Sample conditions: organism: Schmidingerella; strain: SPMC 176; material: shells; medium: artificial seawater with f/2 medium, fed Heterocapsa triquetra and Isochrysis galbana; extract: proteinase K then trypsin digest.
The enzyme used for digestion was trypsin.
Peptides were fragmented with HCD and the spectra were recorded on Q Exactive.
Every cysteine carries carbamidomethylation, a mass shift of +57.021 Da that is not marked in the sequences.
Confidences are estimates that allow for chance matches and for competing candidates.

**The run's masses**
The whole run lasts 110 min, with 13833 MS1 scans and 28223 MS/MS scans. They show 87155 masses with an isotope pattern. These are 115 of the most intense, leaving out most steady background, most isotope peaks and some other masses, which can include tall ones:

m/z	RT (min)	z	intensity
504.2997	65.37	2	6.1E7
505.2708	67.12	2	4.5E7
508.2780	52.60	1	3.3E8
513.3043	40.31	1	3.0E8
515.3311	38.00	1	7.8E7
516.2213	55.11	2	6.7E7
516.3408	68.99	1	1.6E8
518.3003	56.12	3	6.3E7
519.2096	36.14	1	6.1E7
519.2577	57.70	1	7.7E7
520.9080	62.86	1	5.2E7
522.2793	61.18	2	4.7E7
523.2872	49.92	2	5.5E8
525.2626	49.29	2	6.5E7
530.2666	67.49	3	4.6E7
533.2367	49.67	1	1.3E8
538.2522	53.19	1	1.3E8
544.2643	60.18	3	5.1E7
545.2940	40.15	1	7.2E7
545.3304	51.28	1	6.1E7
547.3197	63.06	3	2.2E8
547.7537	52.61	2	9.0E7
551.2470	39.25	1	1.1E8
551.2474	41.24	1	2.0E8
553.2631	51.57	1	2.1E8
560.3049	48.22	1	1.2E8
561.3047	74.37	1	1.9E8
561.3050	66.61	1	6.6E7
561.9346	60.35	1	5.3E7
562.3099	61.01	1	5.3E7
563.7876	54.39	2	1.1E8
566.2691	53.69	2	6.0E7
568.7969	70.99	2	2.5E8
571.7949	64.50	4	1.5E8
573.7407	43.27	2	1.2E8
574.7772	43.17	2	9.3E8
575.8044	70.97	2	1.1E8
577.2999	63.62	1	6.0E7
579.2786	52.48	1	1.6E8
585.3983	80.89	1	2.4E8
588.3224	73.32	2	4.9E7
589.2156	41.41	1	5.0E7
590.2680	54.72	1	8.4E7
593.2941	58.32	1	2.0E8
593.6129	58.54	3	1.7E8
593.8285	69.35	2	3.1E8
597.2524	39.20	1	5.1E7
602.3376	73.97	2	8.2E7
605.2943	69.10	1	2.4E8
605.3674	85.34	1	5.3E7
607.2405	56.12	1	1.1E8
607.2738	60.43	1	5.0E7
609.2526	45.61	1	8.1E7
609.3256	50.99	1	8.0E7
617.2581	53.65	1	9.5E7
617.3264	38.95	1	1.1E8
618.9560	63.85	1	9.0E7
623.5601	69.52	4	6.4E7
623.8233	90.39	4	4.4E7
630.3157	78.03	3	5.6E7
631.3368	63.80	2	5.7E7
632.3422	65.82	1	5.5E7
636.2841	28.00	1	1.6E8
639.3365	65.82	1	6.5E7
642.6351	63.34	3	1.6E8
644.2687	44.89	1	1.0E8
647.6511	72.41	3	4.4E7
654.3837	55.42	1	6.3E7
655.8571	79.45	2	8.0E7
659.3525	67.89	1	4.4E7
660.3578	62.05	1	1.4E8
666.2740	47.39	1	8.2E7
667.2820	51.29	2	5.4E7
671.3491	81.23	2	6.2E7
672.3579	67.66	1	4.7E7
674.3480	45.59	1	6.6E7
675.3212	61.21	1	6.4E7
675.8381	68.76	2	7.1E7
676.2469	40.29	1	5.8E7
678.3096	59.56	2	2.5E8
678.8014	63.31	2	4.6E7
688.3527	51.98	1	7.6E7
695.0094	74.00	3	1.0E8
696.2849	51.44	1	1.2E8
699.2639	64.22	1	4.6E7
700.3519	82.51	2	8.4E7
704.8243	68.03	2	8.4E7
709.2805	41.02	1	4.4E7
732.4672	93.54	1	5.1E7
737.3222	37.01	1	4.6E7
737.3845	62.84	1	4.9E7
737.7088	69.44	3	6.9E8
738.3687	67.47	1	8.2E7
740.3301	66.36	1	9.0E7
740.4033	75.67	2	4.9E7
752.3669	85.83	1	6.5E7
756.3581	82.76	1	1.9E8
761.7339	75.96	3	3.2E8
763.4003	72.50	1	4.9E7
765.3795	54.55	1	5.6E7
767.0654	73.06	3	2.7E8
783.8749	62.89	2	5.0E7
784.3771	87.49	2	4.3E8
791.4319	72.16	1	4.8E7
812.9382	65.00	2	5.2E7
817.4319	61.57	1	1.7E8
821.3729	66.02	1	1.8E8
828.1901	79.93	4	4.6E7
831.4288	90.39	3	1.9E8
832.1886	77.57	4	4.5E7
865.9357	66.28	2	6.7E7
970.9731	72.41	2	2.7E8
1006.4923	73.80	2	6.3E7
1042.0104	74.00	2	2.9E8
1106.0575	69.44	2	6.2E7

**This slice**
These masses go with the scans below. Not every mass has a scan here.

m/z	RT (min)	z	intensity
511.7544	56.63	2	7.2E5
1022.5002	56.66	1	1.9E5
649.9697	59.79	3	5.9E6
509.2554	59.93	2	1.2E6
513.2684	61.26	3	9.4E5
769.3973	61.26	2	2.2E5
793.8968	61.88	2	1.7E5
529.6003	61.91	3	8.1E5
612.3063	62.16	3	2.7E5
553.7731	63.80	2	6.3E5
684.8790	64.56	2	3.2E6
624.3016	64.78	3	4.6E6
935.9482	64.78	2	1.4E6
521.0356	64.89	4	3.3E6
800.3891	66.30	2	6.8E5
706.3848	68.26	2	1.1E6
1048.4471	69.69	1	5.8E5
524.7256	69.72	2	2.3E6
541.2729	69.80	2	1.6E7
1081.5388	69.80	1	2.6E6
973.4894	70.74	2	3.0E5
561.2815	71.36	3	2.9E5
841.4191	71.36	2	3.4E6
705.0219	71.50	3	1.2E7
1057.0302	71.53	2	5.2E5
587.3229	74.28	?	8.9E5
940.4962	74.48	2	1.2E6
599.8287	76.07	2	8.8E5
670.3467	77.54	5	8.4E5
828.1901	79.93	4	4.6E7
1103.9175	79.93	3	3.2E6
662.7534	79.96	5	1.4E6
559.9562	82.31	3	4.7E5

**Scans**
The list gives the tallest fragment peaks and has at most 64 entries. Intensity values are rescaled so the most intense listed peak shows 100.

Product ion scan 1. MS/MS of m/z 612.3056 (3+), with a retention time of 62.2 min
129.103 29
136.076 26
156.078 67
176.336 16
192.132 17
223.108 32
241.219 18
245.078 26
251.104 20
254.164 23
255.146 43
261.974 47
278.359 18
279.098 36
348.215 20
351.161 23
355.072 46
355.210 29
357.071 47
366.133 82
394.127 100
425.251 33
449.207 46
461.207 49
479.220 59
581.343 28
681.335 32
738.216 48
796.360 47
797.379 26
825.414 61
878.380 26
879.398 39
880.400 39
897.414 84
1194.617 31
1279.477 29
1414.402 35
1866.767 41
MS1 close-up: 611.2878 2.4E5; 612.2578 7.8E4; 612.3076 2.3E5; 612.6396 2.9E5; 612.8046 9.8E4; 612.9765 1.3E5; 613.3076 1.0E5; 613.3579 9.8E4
Peak assignments:
  156.078 y1
  254.164 b2
  255.146 y2
  355.210 b3
  425.251 y4
  449.207 b8^2+
  581.343 y6
  681.335 b6
  796.360 b7
  825.414 y8
  879.398 b8-H2O
  880.400 b8-H2O 13C
  897.414 b8
Peptide call: RPTPNDDTLDEGVGLVH (prob. 99%)

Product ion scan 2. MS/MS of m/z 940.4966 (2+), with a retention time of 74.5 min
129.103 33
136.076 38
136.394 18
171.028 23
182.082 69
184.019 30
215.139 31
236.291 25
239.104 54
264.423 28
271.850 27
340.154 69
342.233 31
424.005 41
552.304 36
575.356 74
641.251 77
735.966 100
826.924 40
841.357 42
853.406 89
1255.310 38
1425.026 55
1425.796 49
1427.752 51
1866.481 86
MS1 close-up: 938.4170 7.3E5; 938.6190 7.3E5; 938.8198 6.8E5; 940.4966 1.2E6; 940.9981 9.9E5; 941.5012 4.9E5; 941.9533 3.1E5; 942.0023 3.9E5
Peak assignments:
  136.076 Imm-Y
  182.082 y1
  239.104 y2
  340.154 y3
  552.304 y5
  575.356 b5
  641.251 internal PGQNED
  1427.752 b13
Peptide call: VFKSLPGQNEDLVLTGY (prob. 90%)

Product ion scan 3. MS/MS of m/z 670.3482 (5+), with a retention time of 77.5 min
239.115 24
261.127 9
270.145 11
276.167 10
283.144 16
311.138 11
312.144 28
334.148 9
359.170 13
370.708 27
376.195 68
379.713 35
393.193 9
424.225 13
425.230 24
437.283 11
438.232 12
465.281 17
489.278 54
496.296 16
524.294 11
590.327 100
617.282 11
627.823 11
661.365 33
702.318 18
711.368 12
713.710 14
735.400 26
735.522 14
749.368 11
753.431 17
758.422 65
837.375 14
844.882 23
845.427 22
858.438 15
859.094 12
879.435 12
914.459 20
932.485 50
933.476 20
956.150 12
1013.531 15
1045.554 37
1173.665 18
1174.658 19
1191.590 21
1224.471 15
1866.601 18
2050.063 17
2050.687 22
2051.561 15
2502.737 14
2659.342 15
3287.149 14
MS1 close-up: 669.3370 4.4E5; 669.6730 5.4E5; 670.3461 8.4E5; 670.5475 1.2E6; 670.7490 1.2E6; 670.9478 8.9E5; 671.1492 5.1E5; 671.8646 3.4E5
Peak assignments:
  239.115 internal TH
  261.127 internal IM[Oxidation]
  270.145 internal PAT
  359.170 y3-NH3
  370.708 y7-H2O^2+
  376.195 y3
  379.713 y7^2+
  465.281 b4
  489.278 y4
  590.327 y5
  661.365 y6
  713.710 y19^3+
  758.422 y7
  844.882 b15^2+
  914.459 y9-H2O
  932.485 y9
  1013.531 y18^2+
  1045.554 y10
  1173.665 y11
  1174.658 y11 13C
  1191.590 b11-H2O
Peptide call: IITHPNFNGNTLDNDIM[Oxidation]LIKLSSPATLNSR plus a sodium ion in place of a proton (+21.982 Da), site not determined (prob. 40%); or something unlisted (prob. 60%)

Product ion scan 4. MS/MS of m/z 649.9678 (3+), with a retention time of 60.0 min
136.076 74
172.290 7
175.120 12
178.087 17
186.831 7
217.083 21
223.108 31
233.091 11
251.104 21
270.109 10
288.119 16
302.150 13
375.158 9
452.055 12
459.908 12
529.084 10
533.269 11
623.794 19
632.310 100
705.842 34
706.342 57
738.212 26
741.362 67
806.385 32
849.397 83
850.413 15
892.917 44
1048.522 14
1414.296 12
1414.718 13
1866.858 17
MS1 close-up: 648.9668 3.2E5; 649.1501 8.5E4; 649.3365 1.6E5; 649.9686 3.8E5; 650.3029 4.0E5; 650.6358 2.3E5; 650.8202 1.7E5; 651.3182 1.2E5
Peak assignments:
  136.076 Imm-Y
  175.120 y1
  217.083 internal SE
  223.108 a2
  233.091 b2-H2O
  251.104 b2
  270.109 internal SEA-H2O
  288.119 internal SEA
  533.269 y5
  623.794 y11-NH3^2+
  632.310 y11^2+
  705.842 y12^2+
  706.342 y12^2+ 13C
  741.362 y13^2+
  849.397 y15^2+
  892.917 y16^2+
Peptide call: YSSEAFPTNFRDSEAAR (prob. 90%)

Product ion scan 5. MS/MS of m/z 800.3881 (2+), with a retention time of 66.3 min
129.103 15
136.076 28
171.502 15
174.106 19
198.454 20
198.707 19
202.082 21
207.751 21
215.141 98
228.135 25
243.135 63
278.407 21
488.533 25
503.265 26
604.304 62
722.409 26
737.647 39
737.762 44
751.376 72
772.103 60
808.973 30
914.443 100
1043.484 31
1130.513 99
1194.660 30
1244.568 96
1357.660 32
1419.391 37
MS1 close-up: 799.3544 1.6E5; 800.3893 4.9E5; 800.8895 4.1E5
Peak assignments:
  136.076 Imm-Y
  202.082 internal NS
  215.141 a2
  228.135 internal IN
  243.135 b2
  503.265 y4
  604.304 y5
  751.376 y6
  914.443 y7
  1043.484 y8
  1130.513 y9
  1244.568 y10
  1357.660 y11
Peptide call: EIINSEYFTAEQR (prob. 50%); or ELINSEYFTAEQR (prob. 50%)
I/L variants: identical fragment masses.

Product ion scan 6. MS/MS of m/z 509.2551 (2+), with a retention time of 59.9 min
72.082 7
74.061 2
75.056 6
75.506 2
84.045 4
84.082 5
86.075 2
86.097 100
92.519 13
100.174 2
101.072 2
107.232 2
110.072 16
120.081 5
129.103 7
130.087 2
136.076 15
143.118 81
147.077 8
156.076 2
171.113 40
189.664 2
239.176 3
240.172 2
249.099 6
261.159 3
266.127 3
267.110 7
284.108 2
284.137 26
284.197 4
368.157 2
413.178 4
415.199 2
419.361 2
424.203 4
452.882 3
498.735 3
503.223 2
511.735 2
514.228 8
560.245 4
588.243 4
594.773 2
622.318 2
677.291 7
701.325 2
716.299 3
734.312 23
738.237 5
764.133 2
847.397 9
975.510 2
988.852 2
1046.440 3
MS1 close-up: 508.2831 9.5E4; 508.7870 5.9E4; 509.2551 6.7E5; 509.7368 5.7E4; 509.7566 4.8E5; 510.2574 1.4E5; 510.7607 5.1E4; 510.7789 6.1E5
Peak assignments:
  74.061 Imm-T
  84.045 Imm-E-H2O
  86.097 Imm-L/I
  101.072 Imm-Q
  110.072 Imm-H
  136.076 Imm-Y
  143.118 a2
  147.077 y1
  171.113 b2
  266.127 y2-H2O
  267.110 y2-NH3
  284.137 y2
  284.197 b3
  368.157 internal TEH
  413.178 y3
  415.199 y7-H2O^2+
  424.203 y7^2+
  514.228 y4
  677.291 y5
  716.299 y6-H2O
  734.312 y6
  847.397 y7
Peptide call: GILGYTEHQ (prob. 99%)

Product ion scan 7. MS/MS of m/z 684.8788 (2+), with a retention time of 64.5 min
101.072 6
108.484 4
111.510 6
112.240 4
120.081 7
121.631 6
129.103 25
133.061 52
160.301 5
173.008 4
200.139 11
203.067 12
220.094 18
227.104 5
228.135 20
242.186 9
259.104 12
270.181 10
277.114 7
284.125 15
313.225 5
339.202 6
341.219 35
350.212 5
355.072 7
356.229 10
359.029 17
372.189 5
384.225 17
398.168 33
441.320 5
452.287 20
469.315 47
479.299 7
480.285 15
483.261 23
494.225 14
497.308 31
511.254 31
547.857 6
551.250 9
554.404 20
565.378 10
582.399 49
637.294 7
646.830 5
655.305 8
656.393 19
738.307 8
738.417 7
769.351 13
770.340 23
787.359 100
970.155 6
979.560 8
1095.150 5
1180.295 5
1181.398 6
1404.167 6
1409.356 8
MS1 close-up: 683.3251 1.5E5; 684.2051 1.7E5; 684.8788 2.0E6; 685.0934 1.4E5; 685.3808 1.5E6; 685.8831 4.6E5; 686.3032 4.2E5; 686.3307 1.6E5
Peak assignments:
  133.061 y1
  200.139 internal NL-CO
  203.067 y2-NH3
  220.094 y2
  227.104 internal PE
  228.135 internal NL
  242.186 b2
  259.104 y3-H2O
  277.114 y3
  284.125 internal PEG
  339.202 b3-NH3
  341.219 internal NLI
  356.229 b3
  372.189 y4-H2O
  398.168 internal PEGN
  441.320 a4
  452.287 b4-NH3
  469.315 b4
  511.254 internal PEGNI
  554.404 a5
  565.378 b5-NH3
  582.399 b5
  769.351 y8-H2O
  770.340 y8-NH3
  787.359 y8
  979.560 b9
Peptide call: IKNLIPEGNIGSN (prob. 99%)

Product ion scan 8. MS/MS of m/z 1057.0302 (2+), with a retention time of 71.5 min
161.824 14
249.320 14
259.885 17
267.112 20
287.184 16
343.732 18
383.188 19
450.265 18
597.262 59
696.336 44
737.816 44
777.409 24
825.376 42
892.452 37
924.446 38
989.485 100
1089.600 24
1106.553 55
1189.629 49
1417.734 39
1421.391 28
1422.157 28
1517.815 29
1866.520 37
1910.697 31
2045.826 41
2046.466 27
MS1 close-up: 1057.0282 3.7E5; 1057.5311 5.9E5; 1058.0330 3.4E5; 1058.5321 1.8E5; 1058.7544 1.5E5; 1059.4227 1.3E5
Peak assignments:
  267.112 internal HE
  597.262 b6
  696.336 b7
  777.409 y6
  825.376 b8
  892.452 y7
  924.446 b9
  989.485 y8
  1106.553 b11-H2O
  1189.629 y10
  1417.734 y12
Peptide call: SSGVHEVEVTVPDTITEWK (prob. 90%)

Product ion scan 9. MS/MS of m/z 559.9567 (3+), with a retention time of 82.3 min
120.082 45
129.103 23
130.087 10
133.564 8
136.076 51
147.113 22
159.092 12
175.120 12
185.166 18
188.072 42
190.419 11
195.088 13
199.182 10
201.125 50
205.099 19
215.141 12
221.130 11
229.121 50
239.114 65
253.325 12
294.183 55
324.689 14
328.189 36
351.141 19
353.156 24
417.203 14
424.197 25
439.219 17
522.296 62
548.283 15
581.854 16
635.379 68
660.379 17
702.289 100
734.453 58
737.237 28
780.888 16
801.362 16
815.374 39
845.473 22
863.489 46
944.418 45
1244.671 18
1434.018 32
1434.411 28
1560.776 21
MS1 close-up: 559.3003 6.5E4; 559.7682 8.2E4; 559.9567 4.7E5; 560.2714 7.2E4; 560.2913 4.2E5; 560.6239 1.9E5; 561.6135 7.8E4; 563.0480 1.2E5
Peak assignments:
  120.082 Imm-F
  129.103 y1-H2O
  130.087 y1-NH3
  136.076 Imm-Y
  147.113 y1
  201.125 internal DL-CO
  229.121 internal DL
  239.114 b2
  294.183 y2
  328.189 internal VID
  353.156 b3
  424.197 b4
  522.296 y4
  635.379 y5
  702.289 b6
  734.453 y6
  815.374 b7
  845.473 y7-H2O
  863.489 y7
  944.418 b8
Peptide call: THNAYDLEVIDIFK (prob. 99%)

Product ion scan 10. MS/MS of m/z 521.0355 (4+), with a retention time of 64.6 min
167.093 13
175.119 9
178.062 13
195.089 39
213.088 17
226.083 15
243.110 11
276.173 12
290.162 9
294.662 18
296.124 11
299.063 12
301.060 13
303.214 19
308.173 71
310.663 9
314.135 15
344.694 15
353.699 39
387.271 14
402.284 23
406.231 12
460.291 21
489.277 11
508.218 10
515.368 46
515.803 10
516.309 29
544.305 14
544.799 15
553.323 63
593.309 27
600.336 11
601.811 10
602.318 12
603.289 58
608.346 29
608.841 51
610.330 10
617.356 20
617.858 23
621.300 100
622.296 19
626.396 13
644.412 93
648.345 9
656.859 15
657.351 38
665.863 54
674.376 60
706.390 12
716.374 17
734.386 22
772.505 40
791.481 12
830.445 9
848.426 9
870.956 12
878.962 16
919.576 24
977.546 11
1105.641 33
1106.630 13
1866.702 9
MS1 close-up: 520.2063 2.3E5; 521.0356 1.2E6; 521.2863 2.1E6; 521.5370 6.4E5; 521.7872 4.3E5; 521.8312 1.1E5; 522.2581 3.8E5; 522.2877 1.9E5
Peak assignments:
  167.093 internal GH-CO
  195.089 internal GH
  213.088 internal PD
  243.110 internal NQ
  276.173 internal FK
  290.162 b3-H2O
  296.124 internal PDT-H2O
  303.214 y2
  308.173 b3
  314.135 internal PDT
  402.284 y3
  460.291 y7^2+
  515.368 y4
  515.803 y8-H2O^2+
  553.323 y9^2+
  593.309 a6
  603.289 b6-H2O
  608.346 y10-H2O^2+
  608.841 y10-NH3^2+
  617.356 y10^2+
  617.858 y10^2+ 13C
  621.300 b6
  626.396 y5-H2O
  644.412 y5
  665.863 y11-NH3^2+
  674.376 y11^2+
  706.390 a7
  716.374 b7-H2O
  734.386 b7
  772.505 y6
  830.445 y14-NH3^2+
  848.426 b8
  878.962 y15-NH3^2+
  919.576 y7
  1105.641 y9
Peptide call: LGHPDTLNQGEFKELVRK (prob. 99%)

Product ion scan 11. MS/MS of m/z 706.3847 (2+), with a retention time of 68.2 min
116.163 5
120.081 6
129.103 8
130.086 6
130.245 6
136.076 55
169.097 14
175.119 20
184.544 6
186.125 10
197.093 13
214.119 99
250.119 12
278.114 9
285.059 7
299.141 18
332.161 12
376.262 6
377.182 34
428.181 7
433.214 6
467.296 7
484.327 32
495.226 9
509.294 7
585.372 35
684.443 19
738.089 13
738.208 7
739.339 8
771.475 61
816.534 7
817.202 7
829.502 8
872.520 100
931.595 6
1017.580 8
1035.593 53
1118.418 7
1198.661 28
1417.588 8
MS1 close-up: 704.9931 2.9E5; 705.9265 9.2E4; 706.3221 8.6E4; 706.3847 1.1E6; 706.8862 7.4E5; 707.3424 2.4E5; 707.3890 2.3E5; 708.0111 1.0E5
Peak assignments:
  136.076 Imm-Y
  175.119 y1
  186.125 a2
  197.093 b2-NH3
  214.119 b2
  250.119 internal NY-CO
  278.114 internal NY
  377.182 b3
  428.181 internal YYT
  467.296 y4-NH3
  484.327 y4
  509.294 y9-H2O^2+
  585.372 y5
  684.443 y6
  771.475 y7
  872.520 y8
  1017.580 y9-H2O
  1035.593 y9
  1198.661 y10
Peptide call: VNYYTSVTPVLR (prob. 99%)

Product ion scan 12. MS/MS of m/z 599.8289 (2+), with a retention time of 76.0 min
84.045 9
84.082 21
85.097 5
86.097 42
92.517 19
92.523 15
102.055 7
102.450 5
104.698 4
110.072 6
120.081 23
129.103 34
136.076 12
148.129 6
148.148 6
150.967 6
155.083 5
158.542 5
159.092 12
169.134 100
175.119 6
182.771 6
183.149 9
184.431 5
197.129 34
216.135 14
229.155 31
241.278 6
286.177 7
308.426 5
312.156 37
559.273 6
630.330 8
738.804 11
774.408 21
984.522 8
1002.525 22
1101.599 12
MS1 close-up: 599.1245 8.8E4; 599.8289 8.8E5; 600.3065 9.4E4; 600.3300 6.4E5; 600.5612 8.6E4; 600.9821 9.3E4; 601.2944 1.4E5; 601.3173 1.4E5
Peak assignments:
  84.082 Imm-K-NH3
  86.097 Imm-L/I
  155.083 internal GP
  159.092 Imm-W
  169.134 a2
  197.129 b2
  216.135 internal SK
  229.155 y2
  286.177 y3
  312.156 b3
  984.522 y9-H2O
  1002.525 y9
  1101.599 y10
Peptide call: PVDLSKWSGPL (prob. 99%)

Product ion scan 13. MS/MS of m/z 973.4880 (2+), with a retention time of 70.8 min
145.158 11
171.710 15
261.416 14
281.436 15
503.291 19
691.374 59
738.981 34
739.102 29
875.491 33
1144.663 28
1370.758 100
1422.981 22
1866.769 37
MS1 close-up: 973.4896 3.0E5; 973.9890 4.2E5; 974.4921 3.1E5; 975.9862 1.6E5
Peak assignments:
  503.291 y4
  691.374 y6
  875.491 y8
  1144.663 y11
  1370.758 y13
Peptide call: ASEQCPEGIVAISTNTLR (prob. 90%)

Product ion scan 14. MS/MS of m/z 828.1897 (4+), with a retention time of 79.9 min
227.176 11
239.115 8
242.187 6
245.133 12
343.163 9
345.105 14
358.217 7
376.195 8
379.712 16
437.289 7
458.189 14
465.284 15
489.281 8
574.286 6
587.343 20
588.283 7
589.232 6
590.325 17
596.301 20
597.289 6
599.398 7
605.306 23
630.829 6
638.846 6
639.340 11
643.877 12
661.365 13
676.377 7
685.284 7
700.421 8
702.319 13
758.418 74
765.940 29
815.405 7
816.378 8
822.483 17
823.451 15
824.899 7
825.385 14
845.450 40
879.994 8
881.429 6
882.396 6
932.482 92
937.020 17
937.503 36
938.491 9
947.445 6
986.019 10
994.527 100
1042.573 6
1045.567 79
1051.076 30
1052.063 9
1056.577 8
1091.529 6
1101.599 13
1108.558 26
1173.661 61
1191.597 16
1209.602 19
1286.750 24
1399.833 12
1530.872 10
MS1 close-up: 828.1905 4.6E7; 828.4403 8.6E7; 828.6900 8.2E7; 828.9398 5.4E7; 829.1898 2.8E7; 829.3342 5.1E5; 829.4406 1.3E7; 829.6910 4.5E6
Peak assignments:
  227.176 b2
  239.115 internal TH
  242.187 internal IK
  245.133 internal IM
  343.163 internal LDN
  345.105 internal DND
  358.217 internal IML
  376.195 y3
  379.712 y7^2+
  437.289 a4
  458.189 internal LDND
  465.284 b4
  489.281 y4
  590.325 y5
  596.301 b11-H2O^2+
  605.306 b11^2+
  643.877 y12^2+
  661.365 y6
  676.377 b6
  700.421 y13^2+
  758.418 y7
  765.940 y14^2+
  822.483 y15^2+
  823.451 b7
  824.899 b15-H2O^2+
  825.385 b15-NH3^2+
  845.450 y8
  879.994 y16^2+
  881.429 b16-H2O^2+
  932.482 y9
  937.020 y17^2+
  947.445 b17-NH3^2+
  986.019 y18-NH3^2+
  1045.567 y10
  1051.076 y19^2+
  1091.529 b10-NH3
  1101.599 y20^2+
  1108.558 b10
  1173.661 y11
  1191.597 b11-H2O
  1209.602 b11
  1286.750 y12
  1399.833 y13
  1530.872 y14
Peptide call: IITHPNFNGNTLDNDIMLIKLSSPATLNSR (prob. 99%)

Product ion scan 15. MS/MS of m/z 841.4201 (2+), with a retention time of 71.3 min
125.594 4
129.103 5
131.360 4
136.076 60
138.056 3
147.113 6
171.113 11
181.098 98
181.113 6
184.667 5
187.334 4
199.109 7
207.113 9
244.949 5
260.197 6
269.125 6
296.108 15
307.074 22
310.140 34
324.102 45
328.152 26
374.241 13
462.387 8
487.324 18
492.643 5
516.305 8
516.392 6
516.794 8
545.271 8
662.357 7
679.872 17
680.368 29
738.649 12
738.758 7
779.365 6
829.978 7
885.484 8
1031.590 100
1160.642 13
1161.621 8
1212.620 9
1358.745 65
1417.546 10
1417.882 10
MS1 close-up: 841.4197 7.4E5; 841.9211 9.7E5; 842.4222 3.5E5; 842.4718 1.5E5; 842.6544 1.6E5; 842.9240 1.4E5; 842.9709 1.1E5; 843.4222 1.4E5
Peak assignments:
  129.103 y1-H2O
  136.076 Imm-Y
  147.113 y1
  171.113 internal PT-CO
  181.098 internal PT-H2O
  199.109 internal PT
  260.197 y2
  269.125 internal PGN
  296.108 a2
  310.140 internal PTE-H2O
  324.102 b2
  328.152 internal PTE
  374.241 y3
  487.324 y4
  516.305 y9^2+
  545.271 internal PGNYI
  679.872 y12^2+
  1031.590 y9
  1160.642 y10
  1358.745 y12
Peptide call: YCPTEPGNYIINIK (prob. 99%)

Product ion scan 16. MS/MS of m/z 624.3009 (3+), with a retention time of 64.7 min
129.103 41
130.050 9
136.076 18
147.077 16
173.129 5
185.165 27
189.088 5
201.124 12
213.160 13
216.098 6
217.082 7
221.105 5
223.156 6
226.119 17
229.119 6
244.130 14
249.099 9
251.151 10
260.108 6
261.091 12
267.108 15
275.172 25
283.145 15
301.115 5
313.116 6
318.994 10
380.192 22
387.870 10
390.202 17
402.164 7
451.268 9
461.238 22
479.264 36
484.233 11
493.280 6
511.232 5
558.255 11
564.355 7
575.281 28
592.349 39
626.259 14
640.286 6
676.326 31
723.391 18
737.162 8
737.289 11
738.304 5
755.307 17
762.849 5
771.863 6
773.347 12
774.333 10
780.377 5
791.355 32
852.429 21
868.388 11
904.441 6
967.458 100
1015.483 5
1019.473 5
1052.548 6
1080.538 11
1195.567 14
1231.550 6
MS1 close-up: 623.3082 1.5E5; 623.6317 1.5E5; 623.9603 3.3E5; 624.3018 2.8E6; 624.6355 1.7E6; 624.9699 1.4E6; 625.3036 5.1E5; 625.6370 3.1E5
Peak assignments:
  130.050 y1-NH3
  147.077 y1
  185.165 a2
  189.088 internal DT-CO
  201.124 internal DL-CO
  213.160 b2
  216.098 internal TN
  217.082 internal DT
  223.156 internal HI-CO
  229.119 internal DL
  244.130 internal DK
  249.099 internal EH-H2O
  251.151 internal HI
  261.091 internal ME
  267.108 internal EH
  275.172 y2
  301.115 internal NAD
  380.192 internal IEH
  390.202 y3
  402.164 internal DTNA
  451.268 a4
  461.238 y4
  479.264 b4
  484.233 b8^2+
  493.280 internal IEHI
  511.232 internal EHIM
  558.255 y5-NH3
  564.355 a5
  575.281 y5
  592.349 b5
  640.286 y11^2+
  676.326 y6
  723.391 b6
  773.347 y7-H2O
  774.333 y7-NH3
  791.355 y7
  852.429 b7
  904.441 y8
  967.458 b8
  1019.473 y9
  1052.548 a9
  1080.538 b9
  1195.567 b10
Peptide call: VIEHIMEDLDTNADKQ (prob. 99%)

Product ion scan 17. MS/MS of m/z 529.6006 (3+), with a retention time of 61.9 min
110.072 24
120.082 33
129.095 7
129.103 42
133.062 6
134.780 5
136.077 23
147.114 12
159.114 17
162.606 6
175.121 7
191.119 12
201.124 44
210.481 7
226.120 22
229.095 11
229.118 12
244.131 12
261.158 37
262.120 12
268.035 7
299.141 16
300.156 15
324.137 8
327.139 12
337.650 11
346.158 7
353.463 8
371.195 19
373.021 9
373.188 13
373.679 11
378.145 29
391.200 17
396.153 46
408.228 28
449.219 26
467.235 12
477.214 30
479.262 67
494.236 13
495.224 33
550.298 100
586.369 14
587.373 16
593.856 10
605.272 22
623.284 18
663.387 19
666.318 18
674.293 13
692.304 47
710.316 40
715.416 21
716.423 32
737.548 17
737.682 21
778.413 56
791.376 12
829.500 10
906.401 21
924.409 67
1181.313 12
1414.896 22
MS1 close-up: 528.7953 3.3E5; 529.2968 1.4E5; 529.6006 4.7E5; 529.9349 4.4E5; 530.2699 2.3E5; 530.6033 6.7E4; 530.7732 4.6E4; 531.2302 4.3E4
Peak assignments:
  110.072 Imm-H
  120.082 Imm-F
  129.103 y1-H2O
  147.114 y1
  201.124 internal DI-CO
  229.118 internal DI
  244.131 y2-NH3
  261.158 y2
  262.120 internal FN
  300.156 internal DIA
  371.195 internal DIAA
  378.145 b3-H2O
  391.200 y3-NH3
  396.153 b3
  408.228 y3
  477.214 b4-H2O
  479.262 y4
  494.236 internal EHVQ
  495.224 b4
  550.298 y5
  605.272 b5-H2O
  623.284 b5
  663.387 y6
  692.304 b6-H2O
  710.316 b6
  778.413 y7
  791.376 b7-H2O
  906.401 b8-H2O
  924.409 b8
Peptide call: EEHVQSVDIAAFNK (prob. 99%)

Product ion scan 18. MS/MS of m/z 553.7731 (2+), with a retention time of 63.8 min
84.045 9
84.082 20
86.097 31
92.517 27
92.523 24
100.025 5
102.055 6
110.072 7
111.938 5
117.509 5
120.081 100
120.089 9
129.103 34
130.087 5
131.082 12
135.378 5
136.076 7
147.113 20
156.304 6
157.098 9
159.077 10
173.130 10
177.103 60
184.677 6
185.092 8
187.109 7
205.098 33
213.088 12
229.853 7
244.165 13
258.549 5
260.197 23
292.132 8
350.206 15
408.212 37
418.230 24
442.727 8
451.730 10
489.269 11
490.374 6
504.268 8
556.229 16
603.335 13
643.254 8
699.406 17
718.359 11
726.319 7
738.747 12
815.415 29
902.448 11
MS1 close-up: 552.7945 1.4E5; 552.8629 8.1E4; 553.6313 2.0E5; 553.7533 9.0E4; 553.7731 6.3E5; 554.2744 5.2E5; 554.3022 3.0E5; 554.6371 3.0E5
Peak assignments:
  84.045 Imm-E-H2O
  84.082 Imm-K-NH3
  86.097 Imm-L/I
  102.055 Imm-E
  120.081 Imm-F
  129.103 y1-H2O
  130.087 y1-NH3
  147.113 y1
  157.098 internal SP-CO
  177.103 a2
  185.092 internal SP
  205.098 b2
  213.088 internal PD
  260.197 y2
  292.132 b3
  408.212 y7^2+
  442.727 y8-H2O^2+
  451.730 y8^2+
  504.268 y4
  556.229 internal PDVED
  603.335 y5
  718.359 y6
  815.415 y7
  902.448 y8
Peptide call: GFSPDVEDLK (prob. 99%)

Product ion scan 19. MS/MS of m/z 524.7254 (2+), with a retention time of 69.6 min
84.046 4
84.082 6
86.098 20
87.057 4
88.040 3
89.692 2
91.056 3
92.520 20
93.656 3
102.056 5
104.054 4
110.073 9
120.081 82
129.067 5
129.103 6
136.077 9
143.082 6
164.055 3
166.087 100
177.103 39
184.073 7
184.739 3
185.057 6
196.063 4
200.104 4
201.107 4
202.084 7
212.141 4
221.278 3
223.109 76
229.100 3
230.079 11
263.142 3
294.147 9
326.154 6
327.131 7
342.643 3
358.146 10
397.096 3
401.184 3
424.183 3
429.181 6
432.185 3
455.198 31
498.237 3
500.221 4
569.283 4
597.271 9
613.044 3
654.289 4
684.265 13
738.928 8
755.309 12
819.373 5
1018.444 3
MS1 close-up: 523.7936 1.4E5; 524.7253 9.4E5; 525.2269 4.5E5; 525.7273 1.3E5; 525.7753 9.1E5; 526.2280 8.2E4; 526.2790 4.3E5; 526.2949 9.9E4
Peak assignments:
  84.046 Imm-E-H2O
  87.057 a1
  88.040 Imm-D
  102.056 Imm-E
  104.054 Imm-M
  120.081 Imm-F
  129.067 internal AG
  143.082 internal AA
  166.087 y1
  200.104 internal AAG
  201.107 internal PM-CO
  202.084 a2
  223.109 y2
  229.100 internal PM
  230.079 b2
  294.147 y3
  326.154 internal PPM
  327.131 b3
  358.146 internal PME
  424.183 b4
  429.181 internal PMEA
  455.198 internal PPME
  500.221 internal PMEAA
  597.271 internal PPMEAA
  684.265 b6
  755.309 b7
  819.373 y8
Peptide call: NDPPMEAAGF (prob. 99%)

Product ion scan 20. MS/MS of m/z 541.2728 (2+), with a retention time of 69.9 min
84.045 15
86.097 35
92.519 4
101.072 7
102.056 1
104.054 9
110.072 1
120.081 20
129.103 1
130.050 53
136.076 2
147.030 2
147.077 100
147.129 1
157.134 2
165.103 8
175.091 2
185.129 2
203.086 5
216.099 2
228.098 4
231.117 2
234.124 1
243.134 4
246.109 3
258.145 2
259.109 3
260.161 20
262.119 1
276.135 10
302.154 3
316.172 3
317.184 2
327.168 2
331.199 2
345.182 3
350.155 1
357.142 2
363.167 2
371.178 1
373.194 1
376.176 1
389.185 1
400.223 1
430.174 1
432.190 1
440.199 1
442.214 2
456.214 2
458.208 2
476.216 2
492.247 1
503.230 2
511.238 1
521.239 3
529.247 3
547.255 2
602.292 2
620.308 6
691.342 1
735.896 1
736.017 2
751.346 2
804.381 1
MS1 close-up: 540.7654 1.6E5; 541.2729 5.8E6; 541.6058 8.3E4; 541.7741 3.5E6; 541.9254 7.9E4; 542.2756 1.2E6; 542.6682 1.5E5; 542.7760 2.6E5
Peak assignments:
  84.045 Imm-Q-NH3
  86.097 Imm-L/I
  101.072 Imm-Q
  104.054 Imm-M
  120.081 Imm-F
  130.050 y1-NH3
  147.077 y1
  157.134 internal AL-CO
  175.091 internal MA-CO
  185.129 internal AL
  203.086 internal MA
  216.099 internal QS
  228.098 internal SSA-H2O
  231.117 internal VM
  243.134 y2-NH3
  246.109 internal SSA
  258.145 internal SAV
  259.109 b2-NH3
  260.161 y2
  276.135 b2
  302.154 internal AVM
  316.172 internal MAL
  331.199 y3
  363.167 b3
  373.194 internal AVMA
  389.185 internal SAVM
  432.190 b4-H2O
  503.230 b5-H2O
  521.239 b5
  602.292 b6-H2O
  620.308 b6
  751.346 b7
Peptide call: FQSSAVMALQ (prob. 99%)

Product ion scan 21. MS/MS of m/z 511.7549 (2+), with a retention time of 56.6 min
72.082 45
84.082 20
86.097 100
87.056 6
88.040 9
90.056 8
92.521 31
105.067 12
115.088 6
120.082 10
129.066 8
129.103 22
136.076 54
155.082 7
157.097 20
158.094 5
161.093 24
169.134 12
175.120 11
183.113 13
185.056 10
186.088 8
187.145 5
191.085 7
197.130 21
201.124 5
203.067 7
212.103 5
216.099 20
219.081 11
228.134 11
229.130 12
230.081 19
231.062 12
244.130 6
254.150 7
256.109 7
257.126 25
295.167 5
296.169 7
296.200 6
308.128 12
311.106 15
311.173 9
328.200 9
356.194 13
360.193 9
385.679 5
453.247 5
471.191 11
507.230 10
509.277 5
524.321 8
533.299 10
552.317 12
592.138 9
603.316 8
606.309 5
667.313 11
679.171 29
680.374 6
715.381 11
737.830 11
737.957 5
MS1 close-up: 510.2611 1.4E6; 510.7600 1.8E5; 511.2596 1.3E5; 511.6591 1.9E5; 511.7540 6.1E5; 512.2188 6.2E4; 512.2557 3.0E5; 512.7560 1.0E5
Peak assignments:
  72.082 Imm-V
  90.056 y1
  129.103 a2
  136.076 Imm-Y
  157.097 b2
  161.093 y2
  186.088 internal GAG
  228.134 b3
  244.130 y3-CH4SO
  257.126 internal GAGA
  308.128 y3
  328.200 a5
  356.194 b5
  360.193 internal PVY
  453.247 b6
  471.191 y4
  507.230 internal PVYM[Oxidation]
  524.321 a7
  552.317 b7
  603.316 y6-CH4SO
  667.313 y6
  715.381 b8
Peptide call: VGAGAPVYM[Oxidation]AA (prob. 99%)

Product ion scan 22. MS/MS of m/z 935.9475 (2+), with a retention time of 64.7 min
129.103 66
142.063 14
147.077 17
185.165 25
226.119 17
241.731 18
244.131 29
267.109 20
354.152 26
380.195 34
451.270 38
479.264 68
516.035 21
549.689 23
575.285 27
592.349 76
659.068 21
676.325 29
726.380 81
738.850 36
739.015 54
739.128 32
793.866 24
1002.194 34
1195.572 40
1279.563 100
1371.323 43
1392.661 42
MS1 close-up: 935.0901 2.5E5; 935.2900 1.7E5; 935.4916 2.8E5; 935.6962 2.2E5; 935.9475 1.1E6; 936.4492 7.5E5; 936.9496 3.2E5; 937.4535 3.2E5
The same neutral mass as scan 16, at another charge and at about the same time. The peaks in common include that scan's b4, b5, b10, y1, y5 and y6.
Peak assignments:
  147.077 y1
  185.165 a2
  244.131 internal DK
  267.109 internal EH
  380.195 internal IEH
  451.270 a4
  479.264 b4
  575.285 y5
  592.349 b5
  676.325 y6
  1195.572 b10
  1279.563 y11
  1392.661 b12-H2O
Peptide call: VIEHIMEDLDTNADKQ (prob. 85%); or something unlisted (prob. 15%)

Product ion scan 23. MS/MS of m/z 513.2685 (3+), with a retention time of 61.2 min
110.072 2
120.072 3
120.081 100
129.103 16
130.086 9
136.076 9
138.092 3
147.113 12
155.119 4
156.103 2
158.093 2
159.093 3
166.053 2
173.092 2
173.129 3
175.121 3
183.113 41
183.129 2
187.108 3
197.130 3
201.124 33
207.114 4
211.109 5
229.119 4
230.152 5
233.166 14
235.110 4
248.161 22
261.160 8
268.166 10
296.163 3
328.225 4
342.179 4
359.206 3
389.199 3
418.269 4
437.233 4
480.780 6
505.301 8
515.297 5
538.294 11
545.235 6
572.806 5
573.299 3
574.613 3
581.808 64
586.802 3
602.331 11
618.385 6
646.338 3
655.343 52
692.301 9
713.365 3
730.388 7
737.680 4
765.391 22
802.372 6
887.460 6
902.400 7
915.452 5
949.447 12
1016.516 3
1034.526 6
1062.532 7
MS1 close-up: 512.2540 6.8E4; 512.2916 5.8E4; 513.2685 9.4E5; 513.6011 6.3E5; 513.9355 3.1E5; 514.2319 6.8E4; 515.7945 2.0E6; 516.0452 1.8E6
Peak assignments:
  120.081 Imm-F
  129.103 y1-H2O
  130.086 y1-NH3
  147.113 y1
  201.124 a2
  207.114 internal FS-CO
  211.109 b2-H2O
  229.119 b2
  230.152 y2-H2O
  235.110 internal FS
  248.161 y2
  418.269 y4
  437.233 y12^3+
  480.780 y9^2+
  505.301 y5
  538.294 y10^2+
  572.806 y11-H2O^2+
  573.299 y11-NH3^2+
  581.808 y11^2+
  618.385 y6
  646.338 y12-H2O^2+
  655.343 y12^2+
  902.400 b8-H2O
Peptide call: EVFSDRADLSGITK (prob. 99%)

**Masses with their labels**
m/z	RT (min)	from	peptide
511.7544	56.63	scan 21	VGAGAPVYM[Oxidation]AA
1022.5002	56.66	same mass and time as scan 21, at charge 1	VGAGAPVYM[Oxidation]AA
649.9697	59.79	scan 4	YSSEAFPTNFRDSEAAR
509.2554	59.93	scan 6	GILGYTEHQ
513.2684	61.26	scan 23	EVFSDRADLSGITK
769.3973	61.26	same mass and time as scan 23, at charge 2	EVFSDRADLSGITK
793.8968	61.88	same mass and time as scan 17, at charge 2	EEHVQSVDIAAFNK
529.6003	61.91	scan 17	EEHVQSVDIAAFNK
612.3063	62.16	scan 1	RPTPNDDTLDEGVGLVH
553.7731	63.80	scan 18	GFSPDVEDLK
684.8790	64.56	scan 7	IKNLIPEGNIGSN
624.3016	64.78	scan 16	VIEHIMEDLDTNADKQ
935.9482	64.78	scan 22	VIEHIMEDLDTNADKQ
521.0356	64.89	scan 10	LGHPDTLNQGEFKELVRK
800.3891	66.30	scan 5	EIINSEYFTAEQR (I or L uncertain)
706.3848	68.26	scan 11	VNYYTSVTPVLR
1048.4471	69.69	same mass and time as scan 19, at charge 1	NDPPMEAAGF
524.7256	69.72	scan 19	NDPPMEAAGF
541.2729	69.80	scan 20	FQSSAVMALQ
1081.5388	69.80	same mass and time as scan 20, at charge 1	FQSSAVMALQ
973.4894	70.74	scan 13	ASEQCPEGIVAISTNTLR
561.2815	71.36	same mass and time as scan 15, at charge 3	YCPTEPGNYIINIK
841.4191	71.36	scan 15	YCPTEPGNYIINIK
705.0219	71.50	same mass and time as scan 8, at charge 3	SSGVHEVEVTVPDTITEWK
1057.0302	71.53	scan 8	SSGVHEVEVTVPDTITEWK
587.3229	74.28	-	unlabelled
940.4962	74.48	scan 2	VFKSLPGQNEDLVLTGY
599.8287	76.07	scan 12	PVDLSKWSGPL
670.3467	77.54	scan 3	IITHPNFNGNTLDNDIM[Oxidation]LIKLSSPATLNSR with a sodium ion in place of a proton (+21.982 Da) (unlocalised) (only a guess)
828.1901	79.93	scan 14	IITHPNFNGNTLDNDIMLIKLSSPATLNSR
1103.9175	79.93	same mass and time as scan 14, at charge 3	IITHPNFNGNTLDNDIMLIKLSSPATLNSR
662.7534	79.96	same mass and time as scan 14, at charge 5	IITHPNFNGNTLDNDIMLIKLSSPATLNSR
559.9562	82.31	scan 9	THNAYDLEVIDIFK